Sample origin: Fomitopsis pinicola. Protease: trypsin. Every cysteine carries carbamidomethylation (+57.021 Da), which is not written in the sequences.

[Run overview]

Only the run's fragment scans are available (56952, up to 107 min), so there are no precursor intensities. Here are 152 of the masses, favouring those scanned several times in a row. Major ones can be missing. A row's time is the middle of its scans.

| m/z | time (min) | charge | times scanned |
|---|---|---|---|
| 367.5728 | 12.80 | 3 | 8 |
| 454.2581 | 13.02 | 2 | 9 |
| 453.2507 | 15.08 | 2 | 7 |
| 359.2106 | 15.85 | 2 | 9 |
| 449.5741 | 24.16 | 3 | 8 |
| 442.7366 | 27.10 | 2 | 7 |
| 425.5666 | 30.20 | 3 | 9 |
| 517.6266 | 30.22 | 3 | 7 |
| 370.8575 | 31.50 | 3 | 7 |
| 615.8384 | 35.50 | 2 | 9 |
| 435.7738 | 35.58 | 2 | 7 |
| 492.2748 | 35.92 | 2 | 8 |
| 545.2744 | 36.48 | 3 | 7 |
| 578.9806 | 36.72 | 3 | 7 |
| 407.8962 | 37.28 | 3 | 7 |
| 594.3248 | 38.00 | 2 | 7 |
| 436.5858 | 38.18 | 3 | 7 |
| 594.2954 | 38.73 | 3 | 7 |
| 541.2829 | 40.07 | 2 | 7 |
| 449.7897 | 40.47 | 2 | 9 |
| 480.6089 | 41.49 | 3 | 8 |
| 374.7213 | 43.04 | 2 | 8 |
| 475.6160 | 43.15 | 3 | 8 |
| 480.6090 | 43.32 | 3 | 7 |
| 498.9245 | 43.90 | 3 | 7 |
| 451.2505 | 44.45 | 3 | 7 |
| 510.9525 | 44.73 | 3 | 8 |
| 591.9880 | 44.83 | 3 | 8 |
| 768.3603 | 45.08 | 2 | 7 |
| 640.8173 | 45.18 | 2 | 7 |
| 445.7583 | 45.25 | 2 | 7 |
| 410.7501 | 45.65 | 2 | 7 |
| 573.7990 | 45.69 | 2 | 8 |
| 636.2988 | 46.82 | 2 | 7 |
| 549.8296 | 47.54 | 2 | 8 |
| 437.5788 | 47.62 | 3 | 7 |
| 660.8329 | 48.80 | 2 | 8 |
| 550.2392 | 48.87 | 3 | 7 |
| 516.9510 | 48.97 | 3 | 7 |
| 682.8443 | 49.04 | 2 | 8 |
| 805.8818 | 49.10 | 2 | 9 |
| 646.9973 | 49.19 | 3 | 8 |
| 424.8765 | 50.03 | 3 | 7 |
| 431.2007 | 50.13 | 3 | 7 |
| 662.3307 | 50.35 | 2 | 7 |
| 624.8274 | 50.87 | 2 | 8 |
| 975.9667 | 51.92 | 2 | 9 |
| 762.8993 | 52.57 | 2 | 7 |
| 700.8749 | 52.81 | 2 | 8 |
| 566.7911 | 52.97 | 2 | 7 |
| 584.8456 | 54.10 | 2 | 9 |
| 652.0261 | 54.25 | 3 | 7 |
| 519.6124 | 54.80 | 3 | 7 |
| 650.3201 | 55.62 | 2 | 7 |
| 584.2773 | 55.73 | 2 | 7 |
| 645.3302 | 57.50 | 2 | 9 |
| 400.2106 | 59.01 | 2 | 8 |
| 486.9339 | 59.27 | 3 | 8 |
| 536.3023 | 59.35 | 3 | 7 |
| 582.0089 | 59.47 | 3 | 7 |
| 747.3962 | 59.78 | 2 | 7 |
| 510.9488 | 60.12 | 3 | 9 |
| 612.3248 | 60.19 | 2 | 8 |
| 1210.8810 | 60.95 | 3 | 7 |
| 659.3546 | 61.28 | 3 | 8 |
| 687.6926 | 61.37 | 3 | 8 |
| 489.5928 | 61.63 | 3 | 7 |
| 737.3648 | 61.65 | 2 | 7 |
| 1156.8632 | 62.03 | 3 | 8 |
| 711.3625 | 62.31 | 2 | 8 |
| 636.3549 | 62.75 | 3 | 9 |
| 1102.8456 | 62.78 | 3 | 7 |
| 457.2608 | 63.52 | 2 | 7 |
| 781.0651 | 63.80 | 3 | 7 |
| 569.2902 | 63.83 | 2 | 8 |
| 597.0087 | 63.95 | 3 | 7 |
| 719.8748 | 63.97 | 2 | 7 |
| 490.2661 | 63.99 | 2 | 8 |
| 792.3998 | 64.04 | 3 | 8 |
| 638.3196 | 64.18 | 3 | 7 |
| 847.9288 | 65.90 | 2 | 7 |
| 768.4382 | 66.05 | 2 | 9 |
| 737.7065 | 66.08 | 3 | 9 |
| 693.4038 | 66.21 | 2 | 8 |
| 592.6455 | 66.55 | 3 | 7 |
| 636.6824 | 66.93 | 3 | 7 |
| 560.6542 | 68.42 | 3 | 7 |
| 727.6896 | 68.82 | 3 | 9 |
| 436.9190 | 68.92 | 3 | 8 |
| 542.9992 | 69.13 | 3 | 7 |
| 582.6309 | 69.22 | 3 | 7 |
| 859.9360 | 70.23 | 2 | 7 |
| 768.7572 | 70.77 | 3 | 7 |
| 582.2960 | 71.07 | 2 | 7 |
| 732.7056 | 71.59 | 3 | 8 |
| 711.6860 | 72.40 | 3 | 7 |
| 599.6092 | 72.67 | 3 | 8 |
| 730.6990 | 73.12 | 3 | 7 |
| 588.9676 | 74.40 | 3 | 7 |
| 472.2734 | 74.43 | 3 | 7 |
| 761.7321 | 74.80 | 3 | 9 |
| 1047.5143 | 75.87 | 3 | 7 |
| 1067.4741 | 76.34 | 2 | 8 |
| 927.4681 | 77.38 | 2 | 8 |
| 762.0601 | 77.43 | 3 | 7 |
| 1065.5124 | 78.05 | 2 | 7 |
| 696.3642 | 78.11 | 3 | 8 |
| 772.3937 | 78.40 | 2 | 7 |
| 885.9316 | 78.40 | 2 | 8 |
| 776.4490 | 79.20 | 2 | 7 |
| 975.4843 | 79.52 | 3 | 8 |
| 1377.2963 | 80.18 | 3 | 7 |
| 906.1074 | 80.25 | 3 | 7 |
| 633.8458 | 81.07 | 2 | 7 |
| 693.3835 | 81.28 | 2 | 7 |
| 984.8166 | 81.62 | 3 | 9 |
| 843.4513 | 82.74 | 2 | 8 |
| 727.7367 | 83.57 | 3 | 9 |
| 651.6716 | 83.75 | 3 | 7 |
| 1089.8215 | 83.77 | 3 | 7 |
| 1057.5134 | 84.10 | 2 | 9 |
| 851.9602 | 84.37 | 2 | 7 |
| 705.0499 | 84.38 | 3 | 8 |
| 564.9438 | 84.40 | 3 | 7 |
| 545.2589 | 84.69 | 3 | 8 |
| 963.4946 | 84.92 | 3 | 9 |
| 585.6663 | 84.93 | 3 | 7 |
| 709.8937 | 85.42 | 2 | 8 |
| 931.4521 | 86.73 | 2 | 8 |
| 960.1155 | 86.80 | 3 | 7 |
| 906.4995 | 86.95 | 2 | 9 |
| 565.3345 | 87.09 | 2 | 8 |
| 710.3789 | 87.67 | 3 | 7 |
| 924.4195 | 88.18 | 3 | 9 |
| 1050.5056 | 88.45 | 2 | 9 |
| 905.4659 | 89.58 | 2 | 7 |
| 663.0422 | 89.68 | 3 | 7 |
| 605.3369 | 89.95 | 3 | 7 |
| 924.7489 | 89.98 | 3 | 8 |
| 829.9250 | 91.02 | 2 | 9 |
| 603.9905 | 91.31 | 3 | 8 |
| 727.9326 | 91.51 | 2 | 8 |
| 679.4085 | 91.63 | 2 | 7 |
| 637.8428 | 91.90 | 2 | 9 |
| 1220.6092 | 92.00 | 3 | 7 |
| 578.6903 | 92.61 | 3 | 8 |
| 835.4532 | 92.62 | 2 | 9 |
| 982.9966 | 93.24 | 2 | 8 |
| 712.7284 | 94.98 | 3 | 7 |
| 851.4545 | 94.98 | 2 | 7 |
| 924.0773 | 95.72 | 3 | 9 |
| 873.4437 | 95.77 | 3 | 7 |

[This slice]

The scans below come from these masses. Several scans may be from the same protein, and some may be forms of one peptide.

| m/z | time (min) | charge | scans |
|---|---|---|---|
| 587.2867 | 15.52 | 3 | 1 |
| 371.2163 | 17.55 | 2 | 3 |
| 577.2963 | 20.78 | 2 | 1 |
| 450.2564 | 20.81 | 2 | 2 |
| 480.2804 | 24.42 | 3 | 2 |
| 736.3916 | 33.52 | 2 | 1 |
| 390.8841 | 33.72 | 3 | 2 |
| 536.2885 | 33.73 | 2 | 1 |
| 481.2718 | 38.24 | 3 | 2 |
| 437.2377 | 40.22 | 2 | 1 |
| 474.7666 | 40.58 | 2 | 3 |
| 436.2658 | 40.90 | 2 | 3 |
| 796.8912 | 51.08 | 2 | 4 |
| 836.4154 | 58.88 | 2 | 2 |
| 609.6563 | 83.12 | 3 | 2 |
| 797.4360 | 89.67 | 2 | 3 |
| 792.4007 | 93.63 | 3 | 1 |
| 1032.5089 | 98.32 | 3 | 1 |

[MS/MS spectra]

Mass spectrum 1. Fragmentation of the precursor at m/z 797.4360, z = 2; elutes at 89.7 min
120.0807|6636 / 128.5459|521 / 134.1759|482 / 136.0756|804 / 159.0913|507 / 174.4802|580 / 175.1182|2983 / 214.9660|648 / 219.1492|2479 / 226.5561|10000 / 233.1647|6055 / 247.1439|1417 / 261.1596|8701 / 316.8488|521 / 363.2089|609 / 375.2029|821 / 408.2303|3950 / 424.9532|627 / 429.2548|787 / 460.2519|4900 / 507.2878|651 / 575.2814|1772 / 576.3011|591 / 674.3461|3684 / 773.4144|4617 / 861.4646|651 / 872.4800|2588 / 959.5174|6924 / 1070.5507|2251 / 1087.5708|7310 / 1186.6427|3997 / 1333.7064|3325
Match: FIFVQSVVVDGLDR
Reliability: 99%
From: Major royal jelly protein (FOMPIDRAFT_126914, S8DV87, Fomitopsis schrenkii)
Fragment assignments: 120.0807 imm(F); 175.1182 y1; 219.1492 int(FV-CO); 233.1647 a2; 247.1439 int(FV); 261.1596 b2; 375.2029 int(FVQ); 408.2303 b3; 460.2519 y4; 507.2878 b4; 575.2814 y5; 674.3461 y6; 773.4144 y7; 872.4800 y8; 959.5174 y9; 1070.5507 y10-NH3; 1087.5708 y10; 1186.6427 y11; 1333.7064 y12

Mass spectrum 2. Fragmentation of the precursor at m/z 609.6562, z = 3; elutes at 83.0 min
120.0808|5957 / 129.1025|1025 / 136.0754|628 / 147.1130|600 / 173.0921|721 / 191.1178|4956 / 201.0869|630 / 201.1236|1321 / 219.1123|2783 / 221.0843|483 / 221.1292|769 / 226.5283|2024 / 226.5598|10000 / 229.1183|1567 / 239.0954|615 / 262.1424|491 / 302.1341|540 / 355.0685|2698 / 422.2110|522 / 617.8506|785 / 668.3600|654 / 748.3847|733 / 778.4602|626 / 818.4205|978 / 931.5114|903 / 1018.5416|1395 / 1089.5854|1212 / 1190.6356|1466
Match: AFLSAFTASLAEEVKDK
Reliability: 99%
From: Very-long-chain 3-oxoacyl-CoA reductase (FOMPIDRAFT_158220, S8F3G4, Fomitopsis schrenkii)
Fragment assignments: 120.0808 imm(F); 129.1025 y1-H2O; 147.1130 y1; 173.0921 int(TA); 191.1178 a2; 201.0869 int(AE); 201.1236 int(LS); 219.1123 b2; 229.1183 int(EV); 262.1424 y2; 748.3847 y14(2+); 818.4205 y7; 931.5114 y8; 1018.5416 y9; 1089.5854 y10; 1190.6356 y11

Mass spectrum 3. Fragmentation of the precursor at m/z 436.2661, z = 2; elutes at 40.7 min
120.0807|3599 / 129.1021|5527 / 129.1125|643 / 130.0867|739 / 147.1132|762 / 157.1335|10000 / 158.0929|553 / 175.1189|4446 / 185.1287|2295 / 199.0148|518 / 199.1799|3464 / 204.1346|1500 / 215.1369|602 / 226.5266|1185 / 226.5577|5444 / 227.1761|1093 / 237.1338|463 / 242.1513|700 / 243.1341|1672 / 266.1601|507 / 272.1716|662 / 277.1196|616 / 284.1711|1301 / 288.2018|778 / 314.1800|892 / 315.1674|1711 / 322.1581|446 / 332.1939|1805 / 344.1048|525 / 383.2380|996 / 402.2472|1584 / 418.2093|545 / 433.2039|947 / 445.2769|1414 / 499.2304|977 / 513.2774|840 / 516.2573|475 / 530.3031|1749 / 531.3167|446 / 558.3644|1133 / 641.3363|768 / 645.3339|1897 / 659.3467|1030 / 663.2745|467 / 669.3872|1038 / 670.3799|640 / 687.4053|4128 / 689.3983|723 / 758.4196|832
Match: AIELLQGK
Reliability: 99%
From: RNA-binding domain-containing protein (FOMPIDRAFT_1040339, S8FQL4, Fomitopsis schrenkii)
Fragment assignments: 129.1021 y1-H2O; 130.0867 y1-NH3; 147.1132 y1; 157.1335 a2; 185.1287 b2; 204.1346 y2; 315.1674 y3-NH3; 332.1939 y3; 445.2769 y4; 558.3644 y5; 670.3799 y6-NH3; 687.4053 y6

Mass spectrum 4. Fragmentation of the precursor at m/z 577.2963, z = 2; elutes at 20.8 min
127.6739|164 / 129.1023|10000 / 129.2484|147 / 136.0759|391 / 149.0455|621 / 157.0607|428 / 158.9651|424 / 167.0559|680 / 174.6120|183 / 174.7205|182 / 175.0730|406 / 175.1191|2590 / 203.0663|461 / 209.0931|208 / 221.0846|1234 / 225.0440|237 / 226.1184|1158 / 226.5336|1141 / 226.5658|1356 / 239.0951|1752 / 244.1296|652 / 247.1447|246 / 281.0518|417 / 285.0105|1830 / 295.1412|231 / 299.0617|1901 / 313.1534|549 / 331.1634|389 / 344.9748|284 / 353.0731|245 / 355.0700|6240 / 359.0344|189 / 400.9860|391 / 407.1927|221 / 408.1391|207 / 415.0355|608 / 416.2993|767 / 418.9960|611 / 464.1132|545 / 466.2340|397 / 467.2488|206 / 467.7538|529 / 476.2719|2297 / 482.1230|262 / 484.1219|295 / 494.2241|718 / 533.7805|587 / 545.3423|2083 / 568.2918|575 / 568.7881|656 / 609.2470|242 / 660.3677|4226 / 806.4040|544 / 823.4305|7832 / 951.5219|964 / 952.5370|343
Match: unidentified

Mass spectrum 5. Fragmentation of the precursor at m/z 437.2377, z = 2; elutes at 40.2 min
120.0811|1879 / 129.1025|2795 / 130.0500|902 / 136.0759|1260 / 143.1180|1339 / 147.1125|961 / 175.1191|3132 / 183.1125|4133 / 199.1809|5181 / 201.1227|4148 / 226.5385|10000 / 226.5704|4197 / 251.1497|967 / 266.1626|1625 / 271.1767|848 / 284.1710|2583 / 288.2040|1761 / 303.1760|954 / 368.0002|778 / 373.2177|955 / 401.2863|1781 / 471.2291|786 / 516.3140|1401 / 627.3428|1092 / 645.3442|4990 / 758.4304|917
Match: EVEDILR
Reliability: 90%
From: Very-long-chain 3-oxoacyl-CoA reductase (FOMPIDRAFT_158220, S8F3G4, Fomitopsis schrenkii)
Fragment assignments: 175.1191 y1; 201.1227 a2; 271.1767 y2-NH3; 288.2040 y2; 401.2863 y3; 516.3140 y4; 627.3428 y5-H2O

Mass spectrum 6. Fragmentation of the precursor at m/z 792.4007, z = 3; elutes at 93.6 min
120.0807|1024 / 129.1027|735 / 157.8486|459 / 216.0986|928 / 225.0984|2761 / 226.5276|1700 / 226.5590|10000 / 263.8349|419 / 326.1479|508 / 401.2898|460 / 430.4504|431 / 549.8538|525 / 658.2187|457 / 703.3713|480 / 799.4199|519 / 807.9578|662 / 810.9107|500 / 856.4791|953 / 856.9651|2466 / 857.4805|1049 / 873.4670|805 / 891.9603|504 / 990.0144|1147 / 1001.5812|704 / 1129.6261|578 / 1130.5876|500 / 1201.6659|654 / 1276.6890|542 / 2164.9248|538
Match: SHTAPVYFAEAAEKEVEDILR
Reliability: 90%
From: Very-long-chain 3-oxoacyl-CoA reductase (FOMPIDRAFT_158220, S8F3G4, Fomitopsis schrenkii)
Fragment assignments: 120.0807 imm(F); 225.0984 b2; 326.1479 b3; 401.2898 y3; 873.4670 y7; 891.9603 y15(2+); 990.0144 y17(2+); 1001.5812 y8; 1130.5876 y9; 1201.6659 y10

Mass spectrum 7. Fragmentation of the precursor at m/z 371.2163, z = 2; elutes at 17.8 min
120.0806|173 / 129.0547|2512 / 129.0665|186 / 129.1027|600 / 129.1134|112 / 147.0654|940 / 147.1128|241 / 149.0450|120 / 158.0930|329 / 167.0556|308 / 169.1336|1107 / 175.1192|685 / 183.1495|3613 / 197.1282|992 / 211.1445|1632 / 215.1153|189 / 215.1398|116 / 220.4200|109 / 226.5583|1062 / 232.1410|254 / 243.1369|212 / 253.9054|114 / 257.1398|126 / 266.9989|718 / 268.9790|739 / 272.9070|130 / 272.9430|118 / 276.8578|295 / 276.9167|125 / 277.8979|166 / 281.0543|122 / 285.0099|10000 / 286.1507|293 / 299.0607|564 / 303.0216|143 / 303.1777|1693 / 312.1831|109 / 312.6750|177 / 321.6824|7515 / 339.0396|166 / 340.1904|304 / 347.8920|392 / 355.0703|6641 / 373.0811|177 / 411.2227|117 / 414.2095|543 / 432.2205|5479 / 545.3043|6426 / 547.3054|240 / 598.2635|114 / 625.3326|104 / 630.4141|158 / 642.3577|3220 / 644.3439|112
Match: VPLEAGR
Reliability: 98%
From: Major royal jelly protein (FOMPIDRAFT_126914, S8DV87, Fomitopsis schrenkii)
Fragment assignments: 129.0665 int(AG); 129.1134 imm(R); 158.0930 y1-NH3; 169.1336 a2; 175.1192 y1; 183.1495 int(PL-CO); 197.1282 b2; 211.1445 int(PL); 215.1153 y2-NH3; 232.1410 y2; 286.1507 y3-NH3; 303.1777 y3; 312.6750 y6-H2O(2+); 321.6824 y6(2+); 411.2227 int(PLEA); 414.2095 y4-H2O; 432.2205 y4; 545.3043 y5; 625.3326 y6-NH3; 642.3577 y6

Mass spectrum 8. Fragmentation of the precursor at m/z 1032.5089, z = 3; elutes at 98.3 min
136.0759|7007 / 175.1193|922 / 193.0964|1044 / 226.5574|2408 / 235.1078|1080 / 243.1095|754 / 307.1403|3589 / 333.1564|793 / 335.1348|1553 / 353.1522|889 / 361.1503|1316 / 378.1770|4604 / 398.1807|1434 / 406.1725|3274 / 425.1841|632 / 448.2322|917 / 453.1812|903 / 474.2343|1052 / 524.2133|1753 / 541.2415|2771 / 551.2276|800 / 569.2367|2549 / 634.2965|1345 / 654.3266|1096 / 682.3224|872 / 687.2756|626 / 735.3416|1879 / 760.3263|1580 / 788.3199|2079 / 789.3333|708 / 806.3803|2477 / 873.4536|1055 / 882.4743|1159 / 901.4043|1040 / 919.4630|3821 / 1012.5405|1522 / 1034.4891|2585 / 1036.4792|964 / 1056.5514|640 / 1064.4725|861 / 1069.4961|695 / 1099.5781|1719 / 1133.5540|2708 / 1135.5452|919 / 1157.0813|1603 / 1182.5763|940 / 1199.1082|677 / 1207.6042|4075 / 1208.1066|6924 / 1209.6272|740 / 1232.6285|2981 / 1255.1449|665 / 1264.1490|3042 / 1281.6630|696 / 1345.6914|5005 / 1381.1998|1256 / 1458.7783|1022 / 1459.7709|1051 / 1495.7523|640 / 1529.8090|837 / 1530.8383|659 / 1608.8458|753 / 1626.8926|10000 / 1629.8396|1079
Match: GGGYAYITDSSPYHPALIVVDLATGESWR
Reliability: 99%
From: Major royal jelly protein (FOMPIDRAFT_126914, S8DV87, Fomitopsis schrenkii)
Fragment assignments: 136.0759 imm(Y); 175.1193 y1; 235.1078 int(YA); 307.1403 a4; 335.1348 b4; 378.1770 a5; 398.1807 int(PYH); 406.1725 b5; 448.2322 y3; 541.2415 a6; 551.2276 b6-H2O; 569.2367 b6; 634.2965 y5; 654.3266 a7; 682.3224 b7; 735.3416 y6; 806.3803 y7; 882.4743 y16(2+); 919.4630 y8; 1012.5405 y18(2+); 1034.4891 y9; 1099.5781 y20(2+); 1133.5540 y10; 1157.0813 y21(2+); 1207.6042 y22(2+); 1208.1066 y22(2+) isotope; 1232.6285 y11; 1255.1449 y23-H2O(2+); 1264.1490 y23(2+); 1381.1998 y25(2+); 1458.7783 y13; 1459.7709 y13 isotope; 1626.8926 y15

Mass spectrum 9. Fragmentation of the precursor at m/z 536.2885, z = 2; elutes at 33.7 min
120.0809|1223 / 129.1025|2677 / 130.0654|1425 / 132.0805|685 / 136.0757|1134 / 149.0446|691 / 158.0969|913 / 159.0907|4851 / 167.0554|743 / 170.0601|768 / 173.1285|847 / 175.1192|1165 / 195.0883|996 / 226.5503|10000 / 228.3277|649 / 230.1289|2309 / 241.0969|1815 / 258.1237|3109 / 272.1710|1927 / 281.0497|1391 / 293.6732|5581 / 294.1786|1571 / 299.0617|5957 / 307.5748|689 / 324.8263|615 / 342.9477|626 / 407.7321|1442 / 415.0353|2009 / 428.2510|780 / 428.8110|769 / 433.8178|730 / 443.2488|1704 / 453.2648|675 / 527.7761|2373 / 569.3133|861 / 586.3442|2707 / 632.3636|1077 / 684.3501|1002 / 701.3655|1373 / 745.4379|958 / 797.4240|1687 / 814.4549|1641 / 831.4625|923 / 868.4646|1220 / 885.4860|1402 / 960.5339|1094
Match: WALDTGRPR
Reliability: 99%
From: Major royal jelly protein (FOMPIDRAFT_126914, S8DV87, Fomitopsis schrenkii)
Fragment assignments: 159.0907 imm(W); 175.1192 y1; 230.1289 a2; 258.1237 b2; 272.1710 y2; 293.6732 y5(2+); 407.7321 y7(2+); 443.2488 y8(2+); 527.7761 precursor-NH3(2+); 569.3133 y5-NH3; 586.3442 y5; 684.3501 y6-NH3; 701.3655 y6; 797.4240 y7-NH3; 814.4549 y7; 868.4646 y8-NH3; 885.4860 y8

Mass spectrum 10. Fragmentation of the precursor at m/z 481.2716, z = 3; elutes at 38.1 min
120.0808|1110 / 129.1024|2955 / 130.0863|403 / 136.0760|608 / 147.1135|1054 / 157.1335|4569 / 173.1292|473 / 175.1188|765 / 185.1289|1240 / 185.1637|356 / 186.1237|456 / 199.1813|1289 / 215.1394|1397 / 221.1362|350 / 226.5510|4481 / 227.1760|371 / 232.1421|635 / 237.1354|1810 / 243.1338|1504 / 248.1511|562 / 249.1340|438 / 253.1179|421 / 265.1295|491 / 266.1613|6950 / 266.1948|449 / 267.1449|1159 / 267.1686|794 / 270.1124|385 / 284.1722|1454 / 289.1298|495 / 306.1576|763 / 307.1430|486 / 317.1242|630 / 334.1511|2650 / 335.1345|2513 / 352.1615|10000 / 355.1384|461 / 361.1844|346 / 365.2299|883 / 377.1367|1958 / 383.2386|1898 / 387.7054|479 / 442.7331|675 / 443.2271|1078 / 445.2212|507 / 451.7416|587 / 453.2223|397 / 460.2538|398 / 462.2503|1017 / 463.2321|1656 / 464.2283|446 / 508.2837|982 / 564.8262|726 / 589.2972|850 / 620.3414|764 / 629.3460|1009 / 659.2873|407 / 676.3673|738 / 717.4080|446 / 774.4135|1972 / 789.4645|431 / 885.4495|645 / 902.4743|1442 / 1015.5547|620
Compared with scan 3, this peptide measures about 570.28 Da heavier. Shared peaks include scan 3's b2. Moved by the same mass: scan 3's y2 to 774.4135 (y7 here), y3 to 902.4743 (y8 here), y4 to 1015.5547 (y9 here).
Match: AIELLQGKEVEGR
Reliability: 99%
From: RNA-binding domain-containing protein (FOMPIDRAFT_1040339, S8FQL4, Fomitopsis schrenkii)
Fragment assignments: 157.1335 a2; 175.1188 y1; 185.1289 b2; 232.1421 y2; 361.1844 y3; 387.7054 y7(2+); 442.7331 y8-H2O(2+); 443.2271 y4-NH3; 451.7416 y8(2+); 460.2538 y4; 508.2837 y9(2+); 564.8262 y10(2+); 589.2972 y5; 620.3414 y11-H2O(2+); 629.3460 y11(2+); 774.4135 y7; 885.4495 y8-NH3; 902.4743 y8; 1015.5547 y9

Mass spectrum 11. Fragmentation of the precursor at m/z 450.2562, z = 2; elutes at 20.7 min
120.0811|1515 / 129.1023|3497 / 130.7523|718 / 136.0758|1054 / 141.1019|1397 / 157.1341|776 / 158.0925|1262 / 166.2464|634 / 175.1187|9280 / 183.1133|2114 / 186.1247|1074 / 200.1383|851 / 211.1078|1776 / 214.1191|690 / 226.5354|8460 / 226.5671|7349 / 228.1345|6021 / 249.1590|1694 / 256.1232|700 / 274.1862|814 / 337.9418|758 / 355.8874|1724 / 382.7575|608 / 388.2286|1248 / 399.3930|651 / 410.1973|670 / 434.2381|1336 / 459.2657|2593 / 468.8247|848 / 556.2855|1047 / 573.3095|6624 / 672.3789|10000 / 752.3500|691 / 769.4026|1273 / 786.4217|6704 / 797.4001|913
Match: INVNANVR
Reliability: 99%
From: Very-long-chain 3-oxoacyl-CoA reductase (FOMPIDRAFT_158220, S8F3G4, Fomitopsis schrenkii)
Fragment assignments: 158.0925 y1-NH3; 175.1187 y1; 186.1247 int(NV-CO); 200.1383 a2; 211.1078 b2-NH3; 214.1191 int(NV); 228.1345 b2; 274.1862 y2; 388.2286 y3; 459.2657 y4; 556.2855 y5-NH3; 573.3095 y5; 672.3789 y6; 769.4026 y7-NH3; 786.4217 y7

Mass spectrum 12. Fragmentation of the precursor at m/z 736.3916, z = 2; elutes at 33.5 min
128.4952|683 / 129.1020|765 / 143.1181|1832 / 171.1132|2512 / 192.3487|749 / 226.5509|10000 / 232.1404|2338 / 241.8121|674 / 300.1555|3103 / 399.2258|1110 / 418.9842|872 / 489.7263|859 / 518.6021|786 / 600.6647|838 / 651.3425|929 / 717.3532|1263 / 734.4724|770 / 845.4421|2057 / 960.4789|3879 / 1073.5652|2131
Match: AVEVLDKQELDGR
Reliability: 99%
From: RNA-binding domain-containing protein (FOMPIDRAFT_1040339, S8FQL4, Fomitopsis schrenkii)
Fragment assignments: 143.1181 a2; 171.1132 b2; 232.1404 y2; 300.1555 b3; 399.2258 b4; 651.3425 y11(2+); 717.3532 y6; 845.4421 y7; 960.4789 y8; 1073.5652 y9

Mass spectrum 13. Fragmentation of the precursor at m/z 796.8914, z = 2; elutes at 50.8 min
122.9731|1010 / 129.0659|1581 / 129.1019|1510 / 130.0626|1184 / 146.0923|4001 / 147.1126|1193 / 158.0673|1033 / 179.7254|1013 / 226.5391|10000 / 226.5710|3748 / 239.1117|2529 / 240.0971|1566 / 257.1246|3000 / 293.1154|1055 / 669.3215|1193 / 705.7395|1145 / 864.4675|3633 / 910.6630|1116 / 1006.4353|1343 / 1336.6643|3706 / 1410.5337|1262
Match: QQPSSSNPYAAMLAK
Reliability: 60%
From: Major royal jelly protein (FOMPIDRAFT_126914, S8DV87, Fomitopsis schrenkii), if the peptide is right
Fragment assignments: 129.1019 y1-H2O; 147.1126 y1; 239.1117 b2-H2O; 240.0971 b2-NH3; 257.1246 b2; 864.4675 y8; 1336.6643 y13

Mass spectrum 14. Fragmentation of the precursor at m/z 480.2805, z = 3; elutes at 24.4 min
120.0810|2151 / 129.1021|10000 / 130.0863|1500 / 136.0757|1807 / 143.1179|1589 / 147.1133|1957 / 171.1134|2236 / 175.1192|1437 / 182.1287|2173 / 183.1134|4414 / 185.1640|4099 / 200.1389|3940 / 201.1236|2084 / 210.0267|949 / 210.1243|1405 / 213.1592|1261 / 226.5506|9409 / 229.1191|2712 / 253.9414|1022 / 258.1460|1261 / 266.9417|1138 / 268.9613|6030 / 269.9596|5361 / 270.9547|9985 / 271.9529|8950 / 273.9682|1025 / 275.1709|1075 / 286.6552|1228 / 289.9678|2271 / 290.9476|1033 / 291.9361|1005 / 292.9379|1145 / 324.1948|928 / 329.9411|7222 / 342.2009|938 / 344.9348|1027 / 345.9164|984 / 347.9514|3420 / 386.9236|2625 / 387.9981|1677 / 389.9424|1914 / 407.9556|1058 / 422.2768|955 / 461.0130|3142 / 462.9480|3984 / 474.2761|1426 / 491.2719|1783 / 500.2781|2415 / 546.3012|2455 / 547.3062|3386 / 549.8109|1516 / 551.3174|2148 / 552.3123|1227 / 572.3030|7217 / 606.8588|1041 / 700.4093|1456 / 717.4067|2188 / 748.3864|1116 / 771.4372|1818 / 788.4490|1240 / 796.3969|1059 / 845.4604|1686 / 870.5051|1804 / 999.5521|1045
Match: QVIVEVAKPAEQK
Reliability: 99%
From: RNA-binding domain-containing protein (FOMPIDRAFT_1040339, S8FQL4, Fomitopsis schrenkii)
Fragment assignments: 129.1021 y1-H2O; 130.0863 y1-NH3; 147.1133 y1; 200.1389 a2; 210.1243 b2-H2O; 258.1460 y2-NH3; 275.1709 y2; 286.6552 y5(2+); 324.1948 b3-NH3; 342.2009 int(IVE); 422.2768 b4-H2O; 474.2761 precursor-H2O(3+); 491.2719 y9-H2O(2+); 500.2781 y9(2+); 549.8109 y10(2+); 551.3174 b5-H2O; 552.3123 b5-NH3; 572.3030 y5; 700.4093 y6; 771.4372 y7; 870.5051 y8; 999.5521 y9

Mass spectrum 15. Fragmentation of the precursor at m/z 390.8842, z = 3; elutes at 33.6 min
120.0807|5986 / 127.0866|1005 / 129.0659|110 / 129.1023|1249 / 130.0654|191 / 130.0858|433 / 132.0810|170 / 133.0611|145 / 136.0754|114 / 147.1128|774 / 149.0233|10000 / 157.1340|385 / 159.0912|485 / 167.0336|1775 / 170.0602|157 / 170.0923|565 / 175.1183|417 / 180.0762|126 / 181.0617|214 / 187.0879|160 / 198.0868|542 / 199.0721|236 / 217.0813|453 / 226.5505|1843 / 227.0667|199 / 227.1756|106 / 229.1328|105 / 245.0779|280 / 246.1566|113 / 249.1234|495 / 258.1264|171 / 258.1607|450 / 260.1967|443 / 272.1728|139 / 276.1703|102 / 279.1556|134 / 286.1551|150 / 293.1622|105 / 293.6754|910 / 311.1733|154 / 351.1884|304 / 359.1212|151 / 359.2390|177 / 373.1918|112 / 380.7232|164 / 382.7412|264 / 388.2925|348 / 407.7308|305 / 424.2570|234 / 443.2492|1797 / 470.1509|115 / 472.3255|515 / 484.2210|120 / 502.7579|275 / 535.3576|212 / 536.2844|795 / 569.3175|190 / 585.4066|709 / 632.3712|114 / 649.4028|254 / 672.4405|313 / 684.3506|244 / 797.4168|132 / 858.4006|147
Against scan 9, this peptide measures about 99.07 Da heavier. Recurring here: scan 9's y1, y2, y5(2+), y7(2+) and y8(2+).
Match: VWALDTGRPR
Reliability: 99%
From: Major royal jelly protein (FOMPIDRAFT_126914, S8DV87, Fomitopsis schrenkii)
Fragment assignments: 159.0912 imm(W); 175.1183 y1; 258.1607 a2; 272.1728 y2; 286.1551 b2; 293.6754 y5(2+); 351.1884 y6(2+); 407.7308 y7(2+); 443.2492 y8(2+); 536.2844 y9(2+); 569.3175 y5-NH3

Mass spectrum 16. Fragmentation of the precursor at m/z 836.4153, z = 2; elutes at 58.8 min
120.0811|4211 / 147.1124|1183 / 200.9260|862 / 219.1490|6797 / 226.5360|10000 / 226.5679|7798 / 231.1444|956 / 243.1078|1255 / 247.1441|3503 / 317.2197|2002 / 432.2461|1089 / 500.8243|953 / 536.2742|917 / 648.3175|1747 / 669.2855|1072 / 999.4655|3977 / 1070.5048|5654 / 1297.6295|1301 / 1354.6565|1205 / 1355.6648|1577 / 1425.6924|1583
Match: VFAGNLAYSTTDDGLK
Reliability: 99%
From: RNA-binding domain-containing protein (FOMPIDRAFT_1040339, S8FQL4, Fomitopsis schrenkii)
Fragment assignments: 120.0811 imm(F); 147.1124 y1; 219.1490 a2; 243.1078 int(AGN); 247.1441 b2; 317.2197 y3; 432.2461 y4; 648.3175 y6; 999.4655 y9; 1070.5048 y10; 1297.6295 y12; 1354.6565 y13; 1355.6648 y13 isotope; 1425.6924 y14

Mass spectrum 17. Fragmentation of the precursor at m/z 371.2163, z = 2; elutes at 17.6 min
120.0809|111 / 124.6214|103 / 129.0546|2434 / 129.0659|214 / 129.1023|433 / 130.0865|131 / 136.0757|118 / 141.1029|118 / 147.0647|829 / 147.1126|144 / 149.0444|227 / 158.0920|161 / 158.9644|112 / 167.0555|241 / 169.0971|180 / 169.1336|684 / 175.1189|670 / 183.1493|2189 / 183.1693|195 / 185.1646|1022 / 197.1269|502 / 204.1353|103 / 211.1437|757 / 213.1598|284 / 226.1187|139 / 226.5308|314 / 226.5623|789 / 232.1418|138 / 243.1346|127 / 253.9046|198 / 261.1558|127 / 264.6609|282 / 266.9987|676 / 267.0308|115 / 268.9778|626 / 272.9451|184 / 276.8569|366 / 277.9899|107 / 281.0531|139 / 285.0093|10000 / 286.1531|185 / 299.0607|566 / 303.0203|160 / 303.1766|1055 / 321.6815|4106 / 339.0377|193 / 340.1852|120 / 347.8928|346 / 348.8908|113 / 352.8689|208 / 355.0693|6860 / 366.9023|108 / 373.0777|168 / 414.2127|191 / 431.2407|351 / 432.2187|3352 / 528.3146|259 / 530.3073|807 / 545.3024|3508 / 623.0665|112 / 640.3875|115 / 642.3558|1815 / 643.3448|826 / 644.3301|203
The same precursor as scan 7 and at about the same time. The peaks in common include that scan's b2, y1, y2, y3, y4, y5, y6 and y6(2+).
Match: VPLEAGR
Reliability: 98%
From: Major royal jelly protein (FOMPIDRAFT_126914, S8DV87, Fomitopsis schrenkii)
Fragment assignments: 158.0920 y1-NH3; 169.1336 a2; 175.1189 y1; 197.1269 b2; 232.1418 y2; 286.1531 y3-NH3; 303.1766 y3; 321.6815 y6(2+); 340.1852 int(PLE); 414.2127 y4-H2O; 432.2187 y4; 545.3024 y5; 642.3558 y6

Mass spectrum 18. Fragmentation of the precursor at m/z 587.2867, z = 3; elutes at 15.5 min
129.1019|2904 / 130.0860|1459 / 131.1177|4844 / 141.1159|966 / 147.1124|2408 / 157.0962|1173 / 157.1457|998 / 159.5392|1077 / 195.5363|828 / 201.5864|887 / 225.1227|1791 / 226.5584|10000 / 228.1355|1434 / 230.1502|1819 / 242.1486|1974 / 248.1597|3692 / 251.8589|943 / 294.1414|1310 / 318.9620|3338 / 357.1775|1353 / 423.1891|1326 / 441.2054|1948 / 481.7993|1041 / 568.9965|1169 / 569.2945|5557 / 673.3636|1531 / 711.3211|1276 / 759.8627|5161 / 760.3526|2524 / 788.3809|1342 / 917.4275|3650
Match: LQPSSDSKEDAEVQAR
Reliability: 90%
From: Nuclear pore complex protein Nup85 (FOMPIDRAFT_148803, S8FIF6, Fomitopsis schrenkii)
Fragment assignments: 225.1227 b2-NH3; 242.1486 b2; 357.1775 int(EVQ); 673.3636 y6; 711.3211 y13(2+); 759.8627 y14(2+); 788.3809 y7; 917.4275 y8

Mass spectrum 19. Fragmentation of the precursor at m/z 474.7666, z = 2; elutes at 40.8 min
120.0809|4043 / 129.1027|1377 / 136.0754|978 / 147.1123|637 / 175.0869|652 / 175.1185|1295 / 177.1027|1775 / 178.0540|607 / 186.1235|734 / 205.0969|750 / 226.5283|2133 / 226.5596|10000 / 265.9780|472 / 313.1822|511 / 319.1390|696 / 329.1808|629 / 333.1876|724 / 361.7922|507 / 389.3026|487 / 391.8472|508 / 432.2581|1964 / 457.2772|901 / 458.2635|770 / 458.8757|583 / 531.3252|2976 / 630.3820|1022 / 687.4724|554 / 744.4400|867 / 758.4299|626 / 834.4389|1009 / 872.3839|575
Match: GFNVVVSAR
Reliability: 99%
From: Very-long-chain 3-oxoacyl-CoA reductase (FOMPIDRAFT_158220, S8F3G4, Fomitopsis schrenkii)
Fragment assignments: 120.0809 imm(F); 175.1185 y1; 177.1027 a2; 205.0969 b2; 319.1390 b3; 333.1876 y3; 432.2581 y4; 531.3252 y5; 744.4400 y7

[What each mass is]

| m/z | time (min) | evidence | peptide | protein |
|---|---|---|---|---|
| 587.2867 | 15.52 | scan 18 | LQPSSDSKEDAEVQAR | Nuclear pore complex protein Nup85 (S8FIF6) |
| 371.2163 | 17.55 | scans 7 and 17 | VPLEAGR | Major royal jelly protein (S8DV87) |
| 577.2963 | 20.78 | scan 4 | no label | - |
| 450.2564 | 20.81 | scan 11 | INVNANVR | Very-long-chain 3-oxoacyl-CoA reductase (S8F3G4) |
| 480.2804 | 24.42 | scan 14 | QVIVEVAKPAEQK | RNA-binding domain-containing protein (S8FQL4) |
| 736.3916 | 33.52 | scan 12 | AVEVLDKQELDGR | RNA-binding domain-containing protein (S8FQL4) |
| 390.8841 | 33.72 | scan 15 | VWALDTGRPR | Major royal jelly protein (S8DV87) |
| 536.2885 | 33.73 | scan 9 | WALDTGRPR | Major royal jelly protein (S8DV87) |
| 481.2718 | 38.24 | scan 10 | AIELLQGKEVEGR | RNA-binding domain-containing protein (S8FQL4) |
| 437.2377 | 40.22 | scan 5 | EVEDILR | Very-long-chain 3-oxoacyl-CoA reductase (S8F3G4) |
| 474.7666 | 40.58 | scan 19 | GFNVVVSAR | Very-long-chain 3-oxoacyl-CoA reductase (S8F3G4) |
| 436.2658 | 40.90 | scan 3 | AIELLQGK | RNA-binding domain-containing protein (S8FQL4) |
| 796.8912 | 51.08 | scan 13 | QQPSSSNPYAAMLAK (uncertain) | Major royal jelly protein (S8DV87), if the peptide is right |
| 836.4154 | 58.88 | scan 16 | VFAGNLAYSTTDDGLK | RNA-binding domain-containing protein (S8FQL4) |
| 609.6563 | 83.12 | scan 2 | AFLSAFTASLAEEVKDK | Very-long-chain 3-oxoacyl-CoA reductase (S8F3G4) |
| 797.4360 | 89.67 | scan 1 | FIFVQSVVVDGLDR | Major royal jelly protein (S8DV87) |
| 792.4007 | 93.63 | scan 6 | SHTAPVYFAEAAEKEVEDILR | Very-long-chain 3-oxoacyl-CoA reductase (S8F3G4) |
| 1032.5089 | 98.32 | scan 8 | GGGYAYITDSSPYHPALIVVDLATGESWR | Major royal jelly protein (S8DV87) |

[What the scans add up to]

- Scans 1, 7, 8, 9, 15 and 17: 5 peptides of Major royal jelly protein (FOMPIDRAFT_126914, S8DV87, Fomitopsis schrenkii). These scans cover residues 147-170, 221-249 and 426-432 of its 445 residues. Scan 13 may belong here too.
- Scans 2, 5, 6, 11 and 19: 5 peptides of Very-long-chain 3-oxoacyl-CoA reductase (FOMPIDRAFT_158220, S8F3G4, Fomitopsis schrenkii). These scans cover residues 77-85, 147-175 and 216-232 of its 335 residues.
- Scans 3, 10, 12, 14 and 16: 5 peptides of RNA-binding domain-containing protein (FOMPIDRAFT_1040339, S8FQL4, Fomitopsis schrenkii). These scans cover residues 31-46, 85-110 and 289-301 of its 682 residues.